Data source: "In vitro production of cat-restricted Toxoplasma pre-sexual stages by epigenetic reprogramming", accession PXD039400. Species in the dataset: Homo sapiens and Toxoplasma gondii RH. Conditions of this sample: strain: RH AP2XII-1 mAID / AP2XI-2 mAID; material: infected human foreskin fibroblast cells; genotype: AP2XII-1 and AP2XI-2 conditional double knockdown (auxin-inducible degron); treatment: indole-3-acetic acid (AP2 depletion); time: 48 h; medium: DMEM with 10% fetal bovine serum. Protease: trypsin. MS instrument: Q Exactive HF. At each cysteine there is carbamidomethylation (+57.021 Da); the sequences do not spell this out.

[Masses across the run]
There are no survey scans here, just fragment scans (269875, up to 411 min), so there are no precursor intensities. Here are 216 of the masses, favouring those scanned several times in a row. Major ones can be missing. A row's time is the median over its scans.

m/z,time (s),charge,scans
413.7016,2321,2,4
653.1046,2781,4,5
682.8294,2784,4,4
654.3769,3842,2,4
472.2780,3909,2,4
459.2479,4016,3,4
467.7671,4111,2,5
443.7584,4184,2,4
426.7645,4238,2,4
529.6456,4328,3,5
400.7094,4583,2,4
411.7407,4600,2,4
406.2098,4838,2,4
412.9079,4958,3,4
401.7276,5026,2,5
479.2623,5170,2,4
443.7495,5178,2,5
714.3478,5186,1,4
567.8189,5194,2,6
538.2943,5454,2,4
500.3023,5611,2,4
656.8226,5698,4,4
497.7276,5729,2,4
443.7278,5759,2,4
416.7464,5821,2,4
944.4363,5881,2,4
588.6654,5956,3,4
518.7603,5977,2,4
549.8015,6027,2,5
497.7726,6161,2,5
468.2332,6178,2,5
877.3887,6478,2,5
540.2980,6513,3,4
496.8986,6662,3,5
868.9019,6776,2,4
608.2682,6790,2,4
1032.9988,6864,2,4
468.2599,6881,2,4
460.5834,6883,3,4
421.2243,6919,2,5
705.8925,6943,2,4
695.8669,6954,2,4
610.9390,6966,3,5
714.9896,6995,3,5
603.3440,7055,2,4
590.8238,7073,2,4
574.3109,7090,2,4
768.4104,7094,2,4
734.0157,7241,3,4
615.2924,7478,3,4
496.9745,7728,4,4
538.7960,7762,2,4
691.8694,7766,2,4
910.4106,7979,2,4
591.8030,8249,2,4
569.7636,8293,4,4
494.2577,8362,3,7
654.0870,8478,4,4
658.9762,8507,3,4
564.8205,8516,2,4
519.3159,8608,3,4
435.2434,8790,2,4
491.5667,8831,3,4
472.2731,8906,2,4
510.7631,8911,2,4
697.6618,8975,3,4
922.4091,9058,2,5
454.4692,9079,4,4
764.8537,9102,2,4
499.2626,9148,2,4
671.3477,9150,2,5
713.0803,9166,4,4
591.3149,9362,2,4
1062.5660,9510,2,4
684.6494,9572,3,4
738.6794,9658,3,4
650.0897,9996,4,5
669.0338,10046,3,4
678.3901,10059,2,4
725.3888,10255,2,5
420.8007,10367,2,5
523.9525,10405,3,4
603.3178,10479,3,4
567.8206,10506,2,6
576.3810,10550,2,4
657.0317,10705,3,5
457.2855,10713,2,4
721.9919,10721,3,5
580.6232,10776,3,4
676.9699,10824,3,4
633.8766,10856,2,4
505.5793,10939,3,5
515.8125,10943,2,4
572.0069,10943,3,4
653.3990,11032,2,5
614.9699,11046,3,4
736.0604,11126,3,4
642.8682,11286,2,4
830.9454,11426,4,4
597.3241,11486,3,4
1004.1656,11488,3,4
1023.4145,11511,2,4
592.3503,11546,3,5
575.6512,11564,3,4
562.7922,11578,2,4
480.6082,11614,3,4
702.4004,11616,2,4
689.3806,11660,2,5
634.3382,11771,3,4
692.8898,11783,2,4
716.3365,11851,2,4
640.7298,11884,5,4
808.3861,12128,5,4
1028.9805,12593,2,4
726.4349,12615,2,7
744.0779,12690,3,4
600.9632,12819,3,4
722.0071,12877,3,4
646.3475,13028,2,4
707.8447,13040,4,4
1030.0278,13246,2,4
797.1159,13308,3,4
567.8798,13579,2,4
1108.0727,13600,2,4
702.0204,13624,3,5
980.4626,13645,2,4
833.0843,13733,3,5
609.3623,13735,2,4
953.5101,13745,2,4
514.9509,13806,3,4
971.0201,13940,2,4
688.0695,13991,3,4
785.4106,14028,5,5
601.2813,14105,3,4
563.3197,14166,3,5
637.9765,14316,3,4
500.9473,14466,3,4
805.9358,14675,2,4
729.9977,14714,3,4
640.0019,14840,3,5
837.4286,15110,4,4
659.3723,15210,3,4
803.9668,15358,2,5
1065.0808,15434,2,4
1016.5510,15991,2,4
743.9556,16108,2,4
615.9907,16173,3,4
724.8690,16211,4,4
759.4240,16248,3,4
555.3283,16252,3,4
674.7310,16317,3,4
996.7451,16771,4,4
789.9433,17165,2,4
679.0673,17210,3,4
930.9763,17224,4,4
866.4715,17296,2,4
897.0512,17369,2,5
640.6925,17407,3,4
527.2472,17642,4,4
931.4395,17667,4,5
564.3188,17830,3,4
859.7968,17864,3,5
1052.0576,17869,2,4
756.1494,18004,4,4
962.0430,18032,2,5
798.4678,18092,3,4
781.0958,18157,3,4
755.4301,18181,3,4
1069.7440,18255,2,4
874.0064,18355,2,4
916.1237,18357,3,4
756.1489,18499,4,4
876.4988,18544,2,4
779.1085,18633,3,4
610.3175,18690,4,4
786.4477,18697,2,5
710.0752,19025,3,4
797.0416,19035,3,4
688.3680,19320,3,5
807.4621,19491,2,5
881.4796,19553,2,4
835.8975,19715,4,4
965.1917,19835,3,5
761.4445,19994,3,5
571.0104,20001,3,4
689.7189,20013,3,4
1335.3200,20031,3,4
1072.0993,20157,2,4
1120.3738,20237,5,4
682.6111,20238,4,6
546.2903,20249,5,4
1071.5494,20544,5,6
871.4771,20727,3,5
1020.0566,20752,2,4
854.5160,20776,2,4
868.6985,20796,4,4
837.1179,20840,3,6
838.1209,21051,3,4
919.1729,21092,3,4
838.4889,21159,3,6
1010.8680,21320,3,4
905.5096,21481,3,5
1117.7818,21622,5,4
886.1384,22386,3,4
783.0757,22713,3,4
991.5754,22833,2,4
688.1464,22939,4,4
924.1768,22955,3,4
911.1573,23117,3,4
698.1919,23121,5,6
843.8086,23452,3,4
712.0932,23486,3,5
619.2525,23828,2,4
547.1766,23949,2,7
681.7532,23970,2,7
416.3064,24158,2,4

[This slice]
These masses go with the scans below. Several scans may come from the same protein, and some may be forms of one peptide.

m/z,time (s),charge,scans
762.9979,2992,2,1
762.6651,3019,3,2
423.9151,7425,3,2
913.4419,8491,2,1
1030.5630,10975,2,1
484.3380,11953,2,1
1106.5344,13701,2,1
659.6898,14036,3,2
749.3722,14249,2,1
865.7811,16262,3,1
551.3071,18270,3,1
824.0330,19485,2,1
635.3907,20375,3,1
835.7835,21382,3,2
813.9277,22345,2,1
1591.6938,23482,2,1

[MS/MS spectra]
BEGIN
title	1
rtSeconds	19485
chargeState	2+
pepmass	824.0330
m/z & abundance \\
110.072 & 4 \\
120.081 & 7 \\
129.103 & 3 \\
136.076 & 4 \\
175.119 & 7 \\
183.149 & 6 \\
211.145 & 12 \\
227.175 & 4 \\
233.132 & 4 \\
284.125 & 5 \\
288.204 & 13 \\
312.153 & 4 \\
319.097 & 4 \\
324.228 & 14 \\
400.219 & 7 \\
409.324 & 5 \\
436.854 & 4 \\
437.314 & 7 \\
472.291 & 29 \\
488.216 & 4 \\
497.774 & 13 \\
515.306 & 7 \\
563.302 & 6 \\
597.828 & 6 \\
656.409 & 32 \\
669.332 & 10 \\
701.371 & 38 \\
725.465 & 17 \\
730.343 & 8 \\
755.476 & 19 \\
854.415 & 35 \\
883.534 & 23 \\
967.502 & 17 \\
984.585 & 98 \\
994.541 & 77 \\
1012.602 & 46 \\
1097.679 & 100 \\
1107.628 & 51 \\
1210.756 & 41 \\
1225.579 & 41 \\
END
Peptide call: LIPLLLTQVAIPLSR (prob. 0.99)
Source protein: Uncharacterized protein (TGRH88_024540, A0A7J6KAQ2, Toxoplasma gondii)
Marked peaks:
* 175.119 = y1
* 183.149 = internal IP-CO
* 211.145 = internal IP
* 227.175 = b2
* 324.228 = b3
* 400.219 = internal TQVA
* 437.314 = b4
* 472.291 = y4
* 656.409 = y6
* 755.476 = y7
* 883.534 = y8
* 984.585 = y9
* 1097.679 = y10
* 1210.756 = y11
Apparently also in the isolation window: ILAHHEPPVILALVDSVEEEEIANHEDIR [z=4] - y2 288.204, y5 669.332, b6 701.371, y7 854.415, y8 967.502, b10 1107.628, y10 1225.579

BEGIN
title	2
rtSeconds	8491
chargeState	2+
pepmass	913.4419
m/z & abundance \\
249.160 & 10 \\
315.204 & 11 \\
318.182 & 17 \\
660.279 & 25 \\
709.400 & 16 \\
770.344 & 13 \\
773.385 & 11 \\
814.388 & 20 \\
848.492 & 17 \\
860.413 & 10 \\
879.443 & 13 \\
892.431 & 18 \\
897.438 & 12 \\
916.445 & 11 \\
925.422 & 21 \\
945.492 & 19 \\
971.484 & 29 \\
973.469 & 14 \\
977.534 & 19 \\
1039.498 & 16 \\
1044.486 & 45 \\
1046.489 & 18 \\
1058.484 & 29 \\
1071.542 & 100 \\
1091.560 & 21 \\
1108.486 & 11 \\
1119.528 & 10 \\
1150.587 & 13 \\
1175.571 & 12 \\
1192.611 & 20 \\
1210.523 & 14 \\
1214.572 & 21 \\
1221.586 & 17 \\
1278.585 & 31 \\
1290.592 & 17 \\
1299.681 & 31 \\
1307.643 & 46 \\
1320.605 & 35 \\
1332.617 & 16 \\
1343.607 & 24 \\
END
Peptide call: SDVSEDTNETFALLQR isolated at M+1 (prob. 0.70)
Source protein: Uncharacterized protein (TGRH88_024540, A0A7J6KAQ2, Toxoplasma gondii), if the peptide is right
Marked peaks:
* 848.492 = y7
* 860.413 = y15-H2O(2+)
* 977.534 = y8
* 1192.611 = y10
* 1307.643 = y11

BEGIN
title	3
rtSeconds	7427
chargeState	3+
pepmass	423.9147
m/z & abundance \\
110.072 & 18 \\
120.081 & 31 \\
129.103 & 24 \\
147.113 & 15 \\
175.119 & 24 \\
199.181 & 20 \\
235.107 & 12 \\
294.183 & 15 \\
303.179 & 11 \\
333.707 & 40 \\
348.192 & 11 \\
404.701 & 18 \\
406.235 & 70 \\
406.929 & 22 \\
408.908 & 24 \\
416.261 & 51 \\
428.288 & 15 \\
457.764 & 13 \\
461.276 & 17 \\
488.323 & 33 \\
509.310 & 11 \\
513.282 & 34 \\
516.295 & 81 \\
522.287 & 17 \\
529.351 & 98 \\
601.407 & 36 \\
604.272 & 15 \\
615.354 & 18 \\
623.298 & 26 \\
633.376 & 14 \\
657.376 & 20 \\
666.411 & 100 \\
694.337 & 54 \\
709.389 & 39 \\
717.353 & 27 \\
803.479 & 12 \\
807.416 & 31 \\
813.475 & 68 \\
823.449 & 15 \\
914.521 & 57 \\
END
Peptide call: LLETFHLIQR (prob. 0.99)
Source protein: Uncharacterized protein (TGRH88_024540, A0A7J6KAQ2, Toxoplasma gondii)
Marked peaks:
* 110.072 = imm(H)
* 120.081 = imm(F)
* 175.119 = y1
* 199.181 = a2
* 303.179 = y2
* 333.707 = y5(2+)
* 416.261 = y3
* 457.764 = y7(2+)
* 513.282 = y8-H2O(2+)
* 522.287 = y8(2+)
* 529.351 = y4
* 666.411 = y5
* 813.475 = y6
* 914.521 = y7

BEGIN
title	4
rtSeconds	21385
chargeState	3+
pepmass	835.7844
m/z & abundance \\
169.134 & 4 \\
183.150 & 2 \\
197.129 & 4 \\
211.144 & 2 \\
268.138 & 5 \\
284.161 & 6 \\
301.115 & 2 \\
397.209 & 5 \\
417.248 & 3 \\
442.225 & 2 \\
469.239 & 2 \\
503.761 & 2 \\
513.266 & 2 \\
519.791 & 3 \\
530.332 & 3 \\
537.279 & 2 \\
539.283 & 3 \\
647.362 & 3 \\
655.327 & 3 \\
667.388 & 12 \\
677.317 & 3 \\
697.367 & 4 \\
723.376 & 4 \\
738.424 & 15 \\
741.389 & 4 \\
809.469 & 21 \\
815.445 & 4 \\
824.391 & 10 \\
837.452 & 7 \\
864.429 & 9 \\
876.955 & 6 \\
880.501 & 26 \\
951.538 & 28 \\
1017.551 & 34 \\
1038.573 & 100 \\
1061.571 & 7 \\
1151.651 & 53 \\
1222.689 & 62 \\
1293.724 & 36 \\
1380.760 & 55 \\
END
Peptide call: STPVSPLADGSLSAALSAAAAHLLER (prob. 0.99)
Source protein: Uncharacterized protein (TGRH88_024540, A0A7J6KAQ2, Toxoplasma gondii)
Marked peaks:
* 169.134 = internal PV-CO
* 183.150 = internal PL-CO
* 197.129 = internal PV
* 211.144 = internal PL
* 284.161 = internal PVS
* 397.209 = internal PLAD
* 417.248 = y3
* 519.791 = y10(2+)
* 530.332 = y4
* 647.362 = y13(2+)
* 667.388 = y5
* 738.424 = y6
* 809.469 = y7
* 876.955 = y18(2+)
* 880.501 = y8
* 951.538 = y9
* 1017.551 = y21(2+)
* 1038.573 = y10
* 1151.651 = y11
* 1222.689 = y12
* 1293.724 = y13
* 1380.760 = y14

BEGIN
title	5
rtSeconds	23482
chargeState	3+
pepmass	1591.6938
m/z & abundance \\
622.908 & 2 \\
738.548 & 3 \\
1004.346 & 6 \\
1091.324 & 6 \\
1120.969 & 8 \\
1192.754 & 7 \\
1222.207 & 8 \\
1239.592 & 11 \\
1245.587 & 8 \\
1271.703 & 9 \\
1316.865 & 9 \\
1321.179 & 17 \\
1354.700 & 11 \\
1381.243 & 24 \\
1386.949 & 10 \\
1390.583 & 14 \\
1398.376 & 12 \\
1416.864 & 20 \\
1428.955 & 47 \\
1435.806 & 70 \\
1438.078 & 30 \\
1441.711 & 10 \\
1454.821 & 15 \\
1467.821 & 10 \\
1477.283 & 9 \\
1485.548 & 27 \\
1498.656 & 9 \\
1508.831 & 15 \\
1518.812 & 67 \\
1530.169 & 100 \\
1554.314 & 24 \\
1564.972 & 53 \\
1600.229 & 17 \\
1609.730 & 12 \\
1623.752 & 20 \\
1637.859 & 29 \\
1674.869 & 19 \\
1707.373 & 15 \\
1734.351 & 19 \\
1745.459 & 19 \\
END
Peptide call: no confident match

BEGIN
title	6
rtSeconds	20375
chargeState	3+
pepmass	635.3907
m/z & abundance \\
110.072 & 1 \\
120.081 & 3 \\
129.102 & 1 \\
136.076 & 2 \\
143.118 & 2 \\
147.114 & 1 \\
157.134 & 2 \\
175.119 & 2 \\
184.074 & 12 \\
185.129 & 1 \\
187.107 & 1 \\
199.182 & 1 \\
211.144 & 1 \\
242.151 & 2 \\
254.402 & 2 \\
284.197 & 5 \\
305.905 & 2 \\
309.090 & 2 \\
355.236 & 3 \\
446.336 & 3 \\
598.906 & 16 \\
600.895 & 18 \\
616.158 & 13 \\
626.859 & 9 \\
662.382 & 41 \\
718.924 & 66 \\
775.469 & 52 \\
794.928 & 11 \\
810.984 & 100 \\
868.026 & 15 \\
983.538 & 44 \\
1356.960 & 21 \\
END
Peptide call: GLLALLALRPCLLEPVR (prob. 0.90)
Source protein: Uncharacterized protein (TGRH88_024540, A0A7J6KAQ2, Toxoplasma gondii)
Marked peaks:
* 143.118 = a2
* 157.134 = internal LA-CO
* 175.119 = y1
* 185.129 = internal LA
* 284.197 = b3
* 355.236 = b4
* 626.859 = y10(2+)
* 662.382 = y11(2+)
* 718.924 = y12(2+)
* 775.469 = y13(2+)
* 810.984 = y14(2+)
* 983.538 = y8

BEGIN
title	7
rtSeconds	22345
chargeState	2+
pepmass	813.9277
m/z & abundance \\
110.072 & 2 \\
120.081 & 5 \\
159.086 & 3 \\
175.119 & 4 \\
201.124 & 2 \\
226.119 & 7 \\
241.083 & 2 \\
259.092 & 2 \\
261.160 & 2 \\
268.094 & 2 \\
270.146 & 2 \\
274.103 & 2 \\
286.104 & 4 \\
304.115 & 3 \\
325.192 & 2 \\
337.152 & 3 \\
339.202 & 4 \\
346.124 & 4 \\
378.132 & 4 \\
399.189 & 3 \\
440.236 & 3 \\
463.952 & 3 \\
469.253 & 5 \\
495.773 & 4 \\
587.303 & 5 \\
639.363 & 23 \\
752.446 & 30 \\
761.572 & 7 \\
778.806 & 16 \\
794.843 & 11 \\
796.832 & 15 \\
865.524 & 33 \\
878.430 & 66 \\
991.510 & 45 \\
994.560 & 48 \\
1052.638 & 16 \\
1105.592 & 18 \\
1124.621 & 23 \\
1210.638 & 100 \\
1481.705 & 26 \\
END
Peptide call: ESSLSEELLGLFFR (prob. 0.99)
Source protein: Uncharacterized protein (TGRH88_024540, A0A7J6KAQ2, Toxoplasma gondii)
Marked peaks:
* 120.081 = imm(F)
* 175.119 = y1
* 201.124 = internal SL
* 241.083 = internal EE-H2O
* 259.092 = internal EE
* 261.160 = internal LF
* 286.104 = b3-H2O
* 304.115 = b3
* 346.124 = internal SEE
* 399.189 = b4-H2O
* 469.253 = y3
* 639.363 = y5
* 752.446 = y6
* 865.524 = y7
* 994.560 = y8
* 1105.592 = y9-H2O
* 1210.638 = y10
Apparently also in the isolation window: SGEEPQIFAFDDLLGSFFHQR [z=3] - b3 274.103, y3 440.236, y4 587.303, y7 878.430, y8 991.510, y12 1481.705

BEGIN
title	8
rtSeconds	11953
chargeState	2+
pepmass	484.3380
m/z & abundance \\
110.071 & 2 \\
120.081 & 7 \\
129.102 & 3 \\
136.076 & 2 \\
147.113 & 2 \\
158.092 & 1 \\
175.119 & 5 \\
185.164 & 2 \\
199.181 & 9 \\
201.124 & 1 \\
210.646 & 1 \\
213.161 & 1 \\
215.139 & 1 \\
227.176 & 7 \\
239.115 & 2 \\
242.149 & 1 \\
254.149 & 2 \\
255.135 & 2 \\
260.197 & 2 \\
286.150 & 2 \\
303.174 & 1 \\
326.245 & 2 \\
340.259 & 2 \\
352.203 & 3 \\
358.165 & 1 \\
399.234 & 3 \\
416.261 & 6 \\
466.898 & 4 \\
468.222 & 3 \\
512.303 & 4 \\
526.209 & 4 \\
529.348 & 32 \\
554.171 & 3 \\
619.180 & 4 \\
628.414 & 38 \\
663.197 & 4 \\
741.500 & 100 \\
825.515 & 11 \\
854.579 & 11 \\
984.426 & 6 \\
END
Peptide call: LLLVLLQR (prob. 0.99)
Source protein: Uncharacterized protein (TGRH88_024540, A0A7J6KAQ2, Toxoplasma gondii)
Marked peaks:
* 158.092 = y1-NH3
* 175.119 = y1
* 185.164 = internal LV-CO
* 199.181 = a2
* 213.161 = internal LV
* 227.176 = b2
* 242.149 = internal LQ
* 286.150 = y2-NH3
* 303.174 = y2
* 326.245 = internal LLV
* 340.259 = b3
* 399.234 = y3-NH3
* 416.261 = y3
* 529.348 = y4
* 628.414 = y5
* 741.500 = y6
* 854.579 = y7

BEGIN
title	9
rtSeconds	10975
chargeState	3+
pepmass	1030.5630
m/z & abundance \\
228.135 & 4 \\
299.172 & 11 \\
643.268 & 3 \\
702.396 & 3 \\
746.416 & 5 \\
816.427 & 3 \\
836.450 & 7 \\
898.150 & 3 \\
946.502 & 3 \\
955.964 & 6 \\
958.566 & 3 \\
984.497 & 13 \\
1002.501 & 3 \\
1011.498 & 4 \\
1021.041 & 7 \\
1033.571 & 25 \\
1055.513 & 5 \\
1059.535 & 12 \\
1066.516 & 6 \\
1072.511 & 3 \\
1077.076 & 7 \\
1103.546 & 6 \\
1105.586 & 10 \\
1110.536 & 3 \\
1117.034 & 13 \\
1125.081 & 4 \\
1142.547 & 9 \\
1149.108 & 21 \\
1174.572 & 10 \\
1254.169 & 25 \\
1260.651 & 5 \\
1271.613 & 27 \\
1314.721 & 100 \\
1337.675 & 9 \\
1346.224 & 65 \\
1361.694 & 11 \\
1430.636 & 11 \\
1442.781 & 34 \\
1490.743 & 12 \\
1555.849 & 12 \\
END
Peptide call: VQAVPSPLSGSPSSASSPAAQRPASAVDLLIK isolated at M+1 (prob. 0.90)
Source protein: Uncharacterized protein (TGRH88_024540, A0A7J6KAQ2, Toxoplasma gondii)
Marked peaks:
* 228.135 = b2
* 299.172 = b3
* 1033.571 = y21(2+)
* 1077.076 = y22(2+)
* 1105.586 = y23(2+)
* 1149.108 = y24(2+)
* 1254.169 = y26(2+)
* 1346.224 = y28(2+)

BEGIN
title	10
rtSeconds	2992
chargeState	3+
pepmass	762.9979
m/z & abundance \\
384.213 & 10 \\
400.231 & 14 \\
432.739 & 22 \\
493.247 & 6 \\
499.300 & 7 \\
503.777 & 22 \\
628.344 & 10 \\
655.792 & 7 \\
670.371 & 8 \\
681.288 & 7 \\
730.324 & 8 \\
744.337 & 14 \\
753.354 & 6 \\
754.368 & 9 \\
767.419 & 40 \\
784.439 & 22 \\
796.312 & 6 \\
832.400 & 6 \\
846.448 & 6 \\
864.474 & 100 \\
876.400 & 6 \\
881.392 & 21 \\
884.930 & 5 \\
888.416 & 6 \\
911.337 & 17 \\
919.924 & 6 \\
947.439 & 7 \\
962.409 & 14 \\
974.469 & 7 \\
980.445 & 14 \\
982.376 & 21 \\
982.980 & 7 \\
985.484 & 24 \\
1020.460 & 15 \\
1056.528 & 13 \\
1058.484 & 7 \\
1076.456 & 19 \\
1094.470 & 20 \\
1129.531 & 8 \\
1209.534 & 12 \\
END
Peptide call: HAEVDEDDACSGSQGVEVPQR isolated at M+2 (prob. 0.90)
Source protein: Uncharacterized protein (TGRH88_024540, A0A7J6KAQ2, Toxoplasma gondii)
Marked peaks:
* 400.231 = y3
* 499.300 = y4
* 628.344 = y5
* 681.288 = b6
* 784.439 = y7
* 796.312 = b7
* 911.337 = b8
* 982.376 = b9

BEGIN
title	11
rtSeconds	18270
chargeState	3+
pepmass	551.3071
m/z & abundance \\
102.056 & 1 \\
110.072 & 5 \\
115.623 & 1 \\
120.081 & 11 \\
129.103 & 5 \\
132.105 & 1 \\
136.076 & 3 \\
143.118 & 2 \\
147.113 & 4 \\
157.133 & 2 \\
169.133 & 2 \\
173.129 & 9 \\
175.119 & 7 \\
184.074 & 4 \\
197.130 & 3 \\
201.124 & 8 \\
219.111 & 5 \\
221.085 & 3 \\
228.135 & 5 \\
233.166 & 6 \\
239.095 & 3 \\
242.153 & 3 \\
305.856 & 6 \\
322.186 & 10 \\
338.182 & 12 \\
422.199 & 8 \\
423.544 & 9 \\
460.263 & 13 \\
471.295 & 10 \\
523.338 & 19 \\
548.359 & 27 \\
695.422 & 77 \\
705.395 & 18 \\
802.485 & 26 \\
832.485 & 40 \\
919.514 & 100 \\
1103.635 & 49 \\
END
Peptide call: SSVQFALSHFLLFR (prob. 0.99)
Source protein: Uncharacterized protein (TGRH88_024540, A0A7J6KAQ2, Toxoplasma gondii)
Marked peaks:
* 110.072 = imm(H)
* 120.081 = imm(F)
* 173.129 = internal LS-CO
* 175.119 = y1
* 201.124 = internal LS
* 219.111 = internal FA
* 228.135 = internal VQ
* 322.186 = y2
* 338.182 = internal LSH
* 460.263 = y7(2+)
* 548.359 = y4
* 695.422 = y5
* 832.485 = y6
* 919.514 = y7
* 1103.635 = y9

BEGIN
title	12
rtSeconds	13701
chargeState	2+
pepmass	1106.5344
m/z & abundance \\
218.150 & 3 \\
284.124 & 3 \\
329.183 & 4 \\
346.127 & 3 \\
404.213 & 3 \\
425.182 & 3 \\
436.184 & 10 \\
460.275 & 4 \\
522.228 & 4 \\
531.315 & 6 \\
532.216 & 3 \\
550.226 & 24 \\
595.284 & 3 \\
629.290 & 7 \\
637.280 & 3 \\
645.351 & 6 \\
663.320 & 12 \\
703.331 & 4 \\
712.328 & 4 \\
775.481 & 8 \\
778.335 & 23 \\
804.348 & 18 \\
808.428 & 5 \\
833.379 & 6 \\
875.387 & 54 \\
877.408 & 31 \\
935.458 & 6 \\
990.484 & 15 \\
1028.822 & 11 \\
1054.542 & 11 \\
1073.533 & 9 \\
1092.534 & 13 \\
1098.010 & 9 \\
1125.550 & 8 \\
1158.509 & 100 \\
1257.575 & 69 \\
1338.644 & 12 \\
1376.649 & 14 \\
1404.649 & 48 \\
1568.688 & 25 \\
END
Peptide call: [Acetyl]-SRPEYEAPADVFYNALEAK (prob. 0.99)
Source protein: Methyltransferase (BN1205_073780, B6KBQ0, Toxoplasma gondii)
Marked peaks:
* 218.150 = y2
* 284.124 = internal PAD
* 329.183 = y3-H2O
* 425.182 = internal FYN
* 460.275 = y4
* 531.315 = y5
* 629.290 = b11(2+)
* 645.351 = y6
* 804.348 = b6
* 808.428 = y7
* 875.387 = b7
* 1054.542 = y9
* 1098.010 = precursor-NH3(2+)
* 1158.509 = b10
* 1257.575 = b11
* 1376.649 = a12
* 1404.649 = b12

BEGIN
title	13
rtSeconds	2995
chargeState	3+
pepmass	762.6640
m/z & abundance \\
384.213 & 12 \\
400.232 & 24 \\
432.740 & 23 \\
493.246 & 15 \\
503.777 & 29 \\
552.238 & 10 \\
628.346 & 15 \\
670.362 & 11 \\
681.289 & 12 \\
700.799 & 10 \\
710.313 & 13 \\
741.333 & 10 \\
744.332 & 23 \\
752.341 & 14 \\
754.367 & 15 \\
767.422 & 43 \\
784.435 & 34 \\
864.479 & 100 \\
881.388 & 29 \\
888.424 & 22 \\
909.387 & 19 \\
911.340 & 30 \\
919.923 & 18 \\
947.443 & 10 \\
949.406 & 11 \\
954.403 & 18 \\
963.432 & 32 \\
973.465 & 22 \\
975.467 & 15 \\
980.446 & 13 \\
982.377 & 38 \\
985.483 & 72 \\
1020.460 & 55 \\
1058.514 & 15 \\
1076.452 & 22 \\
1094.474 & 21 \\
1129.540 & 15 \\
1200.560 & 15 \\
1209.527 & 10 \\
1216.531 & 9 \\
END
Peptide call: HAEVDEDDACSGSQGVEVPQR isolated at M+1 (prob. 0.85)
Source protein: Uncharacterized protein (TGRH88_024540, A0A7J6KAQ2, Toxoplasma gondii)
Marked peaks:
* 400.232 = y3
* 552.238 = b5
* 628.346 = y5
* 681.289 = b6
* 784.435 = y7
* 911.340 = b8
* 982.377 = b9

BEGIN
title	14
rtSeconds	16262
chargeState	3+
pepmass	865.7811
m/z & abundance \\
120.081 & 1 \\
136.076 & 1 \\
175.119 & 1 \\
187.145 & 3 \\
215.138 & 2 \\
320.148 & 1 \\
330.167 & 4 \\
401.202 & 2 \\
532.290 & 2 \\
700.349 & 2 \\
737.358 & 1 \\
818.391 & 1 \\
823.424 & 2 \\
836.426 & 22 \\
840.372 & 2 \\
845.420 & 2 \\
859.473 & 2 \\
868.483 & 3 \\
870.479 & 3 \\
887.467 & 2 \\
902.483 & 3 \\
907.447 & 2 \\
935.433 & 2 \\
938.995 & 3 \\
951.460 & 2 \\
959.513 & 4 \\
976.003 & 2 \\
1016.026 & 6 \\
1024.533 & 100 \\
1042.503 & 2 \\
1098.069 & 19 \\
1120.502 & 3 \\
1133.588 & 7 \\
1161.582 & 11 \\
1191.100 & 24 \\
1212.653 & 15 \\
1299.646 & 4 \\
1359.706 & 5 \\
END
Peptide call: TLDAFPFSASLQRPLDSGLEFAGR (prob. 0.90)
Source protein: Uncharacterized protein (TGRH88_024540, A0A7J6KAQ2, Toxoplasma gondii)
Marked peaks:
* 120.081 = imm(F)
* 175.119 = y1
* 187.145 = a2
* 215.138 = b2
* 330.167 = b3
* 401.202 = b4
* 823.424 = y15(2+)
* 836.426 = y8
* 902.483 = y17(2+)
* 951.460 = y9
* 976.003 = y18(2+)
* 1016.026 = y19-NH3(2+)
* 1024.533 = y19(2+)
* 1098.069 = y20(2+)
* 1133.588 = y21(2+)
* 1161.582 = y11
* 1191.100 = y22(2+)

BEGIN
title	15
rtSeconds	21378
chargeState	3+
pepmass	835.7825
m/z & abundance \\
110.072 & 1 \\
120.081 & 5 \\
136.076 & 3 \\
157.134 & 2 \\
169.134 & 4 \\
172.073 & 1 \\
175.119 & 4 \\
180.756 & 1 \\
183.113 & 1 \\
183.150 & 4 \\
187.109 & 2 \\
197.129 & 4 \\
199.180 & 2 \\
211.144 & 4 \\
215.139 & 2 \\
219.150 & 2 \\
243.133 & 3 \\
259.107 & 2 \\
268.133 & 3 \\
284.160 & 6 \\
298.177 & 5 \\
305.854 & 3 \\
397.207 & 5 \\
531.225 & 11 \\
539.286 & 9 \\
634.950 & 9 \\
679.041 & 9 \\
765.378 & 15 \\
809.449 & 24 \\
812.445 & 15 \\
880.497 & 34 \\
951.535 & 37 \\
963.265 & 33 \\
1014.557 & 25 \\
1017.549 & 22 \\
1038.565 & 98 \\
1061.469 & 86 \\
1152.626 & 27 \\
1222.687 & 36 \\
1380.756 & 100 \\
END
Same precursor as scan 4 and at about the same time. The peaks in common include that scan's y8, y9, y10, y12, y14 and y21(2+).
Peptide call: STPVSPLADGSLSAALSAAAAHLLER (prob. 0.90)
Source protein: Uncharacterized protein (TGRH88_024540, A0A7J6KAQ2, Toxoplasma gondii)
Marked peaks:
* 110.072 = imm(H)
* 169.134 = internal PV-CO
* 175.119 = y1
* 183.150 = internal PL-CO
* 187.109 = internal VS
* 197.129 = internal PV
* 211.144 = internal PL
* 215.139 = internal LE-CO
* 243.133 = internal LE
* 284.160 = internal PVS
* 298.177 = internal TPV
* 397.207 = internal PLAD
* 880.497 = y8
* 951.535 = y9
* 1017.549 = y21(2+)
* 1038.565 = y10
* 1222.687 = y12
* 1380.756 = y14

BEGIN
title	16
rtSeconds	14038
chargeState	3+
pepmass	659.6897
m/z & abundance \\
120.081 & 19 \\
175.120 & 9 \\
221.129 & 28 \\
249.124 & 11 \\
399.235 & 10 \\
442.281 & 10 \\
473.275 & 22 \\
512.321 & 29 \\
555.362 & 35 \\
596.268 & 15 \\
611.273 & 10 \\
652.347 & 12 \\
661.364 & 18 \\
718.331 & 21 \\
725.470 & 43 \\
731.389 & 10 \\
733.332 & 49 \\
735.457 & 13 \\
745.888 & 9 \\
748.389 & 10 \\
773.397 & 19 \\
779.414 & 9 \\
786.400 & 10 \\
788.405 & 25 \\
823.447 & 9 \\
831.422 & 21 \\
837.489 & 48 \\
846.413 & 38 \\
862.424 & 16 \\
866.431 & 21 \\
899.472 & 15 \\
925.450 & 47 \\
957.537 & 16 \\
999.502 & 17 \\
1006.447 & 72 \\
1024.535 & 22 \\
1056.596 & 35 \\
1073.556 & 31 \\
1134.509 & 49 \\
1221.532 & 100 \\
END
Peptide call: LENLQELLVHEWPAGTK (prob. 0.80)
Source protein: Uncharacterized protein (TGRH88_024540, A0A7J6KAQ2, Toxoplasma gondii), if the peptide is right
Marked peaks:
* 473.275 = y5
* 745.888 = y13-NH3(2+)
* 788.405 = y7
* 925.450 = y8
* 1024.535 = y9
Apparently also in the isolation window: TFVDFFSQCLHEEYR [z=3] - y1 175.120, b2 249.124, y4 596.268, y6 846.413, y7 1006.447, y9 1221.532

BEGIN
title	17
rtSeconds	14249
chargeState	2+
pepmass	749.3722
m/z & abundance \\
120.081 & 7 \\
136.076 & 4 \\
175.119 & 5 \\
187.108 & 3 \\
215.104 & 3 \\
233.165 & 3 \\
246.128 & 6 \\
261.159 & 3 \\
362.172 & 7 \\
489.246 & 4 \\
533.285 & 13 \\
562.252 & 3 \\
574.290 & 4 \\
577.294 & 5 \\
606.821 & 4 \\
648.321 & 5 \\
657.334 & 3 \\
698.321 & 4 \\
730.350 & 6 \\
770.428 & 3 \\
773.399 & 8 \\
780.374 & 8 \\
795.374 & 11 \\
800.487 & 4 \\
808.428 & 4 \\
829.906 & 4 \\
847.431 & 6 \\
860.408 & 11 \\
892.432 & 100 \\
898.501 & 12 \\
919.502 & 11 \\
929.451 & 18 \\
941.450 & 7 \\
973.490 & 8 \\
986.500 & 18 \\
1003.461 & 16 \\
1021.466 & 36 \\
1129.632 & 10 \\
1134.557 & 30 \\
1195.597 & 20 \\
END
Peptide call: DVFLEPFDTAWR isolated at M+2 (prob. 0.99)
Source protein: Uncharacterized protein (TGRH88_024540, A0A7J6KAQ2, Toxoplasma gondii)
Marked peaks:
* 120.081 = imm(F)
* 175.119 = y1
* 187.108 = a2
* 215.104 = b2
* 233.165 = internal FL-CO
* 261.159 = internal FL
* 362.172 = b3
* 533.285 = y4
* 648.321 = y5
* 795.374 = y6
* 892.432 = y7
* 1003.461 = y8-H2O
* 1021.466 = y8
* 1134.557 = y9

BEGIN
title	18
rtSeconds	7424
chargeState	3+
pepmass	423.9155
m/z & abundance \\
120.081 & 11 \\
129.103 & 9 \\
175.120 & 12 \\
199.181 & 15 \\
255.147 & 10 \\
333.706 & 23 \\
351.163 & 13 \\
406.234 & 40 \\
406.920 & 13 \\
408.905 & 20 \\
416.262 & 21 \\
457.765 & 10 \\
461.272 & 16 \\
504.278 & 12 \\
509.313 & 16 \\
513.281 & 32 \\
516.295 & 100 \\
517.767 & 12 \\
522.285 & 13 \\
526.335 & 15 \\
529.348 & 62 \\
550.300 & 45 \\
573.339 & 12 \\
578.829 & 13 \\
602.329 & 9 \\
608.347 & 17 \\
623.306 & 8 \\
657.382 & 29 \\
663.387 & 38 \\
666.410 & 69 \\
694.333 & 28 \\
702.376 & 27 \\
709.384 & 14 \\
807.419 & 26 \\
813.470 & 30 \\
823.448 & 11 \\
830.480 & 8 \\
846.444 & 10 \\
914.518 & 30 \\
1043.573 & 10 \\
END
Same precursor as scan 3 and at about the same time. The peaks in common include scan 3's y3, y4, y5, y5(2+), y6, y7, y7(2+) and y8(2+).
Peptide call: LLETFHLIQR (prob. 0.99)
Source protein: Uncharacterized protein (TGRH88_024540, A0A7J6KAQ2, Toxoplasma gondii)
Marked peaks:
* 120.081 = imm(F)
* 175.120 = y1
* 199.181 = a2
* 333.706 = y5(2+)
* 416.262 = y3
* 457.765 = y7(2+)
* 513.281 = y8-H2O(2+)
* 522.285 = y8(2+)
* 529.348 = y4
* 578.829 = y9(2+)
* 666.410 = y5
* 813.470 = y6
* 914.518 = y7
* 1043.573 = y8

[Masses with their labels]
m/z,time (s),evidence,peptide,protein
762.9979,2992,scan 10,HAEVDEDDACSGSQGVEVPQR isolated at M+2,Uncharacterized protein (A0A7J6KAQ2)
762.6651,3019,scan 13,HAEVDEDDACSGSQGVEVPQR isolated at M+1,Uncharacterized protein (A0A7J6KAQ2)
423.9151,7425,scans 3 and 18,LLETFHLIQR,Uncharacterized protein (A0A7J6KAQ2)
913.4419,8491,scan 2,SDVSEDTNETFALLQR isolated at M+1 (uncertain),"Uncharacterized protein (A0A7J6KAQ2), if the peptide is right"
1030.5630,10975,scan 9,VQAVPSPLSGSPSSASSPAAQRPASAVDLLIK isolated at M+1,Uncharacterized protein (A0A7J6KAQ2)
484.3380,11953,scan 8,LLLVLLQR,Uncharacterized protein (A0A7J6KAQ2)
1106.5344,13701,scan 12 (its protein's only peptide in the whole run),[Acetyl]-SRPEYEAPADVFYNALEAK,Methyltransferase (B6KBQ0) (rests on one peptide)
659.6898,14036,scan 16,LENLQELLVHEWPAGTK (uncertain),"Uncharacterized protein (A0A7J6KAQ2), if the peptide is right"
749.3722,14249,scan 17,DVFLEPFDTAWR isolated at M+2,Uncharacterized protein (A0A7J6KAQ2)
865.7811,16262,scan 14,TLDAFPFSASLQRPLDSGLEFAGR,Uncharacterized protein (A0A7J6KAQ2)
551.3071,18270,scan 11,SSVQFALSHFLLFR,Uncharacterized protein (A0A7J6KAQ2)
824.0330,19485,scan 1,LIPLLLTQVAIPLSR,Uncharacterized protein (A0A7J6KAQ2)
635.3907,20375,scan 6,GLLALLALRPCLLEPVR,Uncharacterized protein (A0A7J6KAQ2)
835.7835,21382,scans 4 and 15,STPVSPLADGSLSAALSAAAAHLLER,Uncharacterized protein (A0A7J6KAQ2)
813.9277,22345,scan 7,ESSLSEELLGLFFR,Uncharacterized protein (A0A7J6KAQ2)
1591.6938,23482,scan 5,not assigned,-

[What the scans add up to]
- Scans 1, 3, 4, 6, 7, 8, 9, 10, 11, 13, 14, 15, 17 and 18: 11 peptides of Uncharacterized protein (TGRH88_024540, A0A7J6KAQ2, Toxoplasma gondii). These scans cover residues 430-461, 601-621, 769-782, 1308-1321, 1482-1498, 1820-1829, 2045-2059, 2260-2267, 2865-2890, 3510-3533 and 4471-4482 of its 4983 residues. Scans 2 and 16 may belong here too.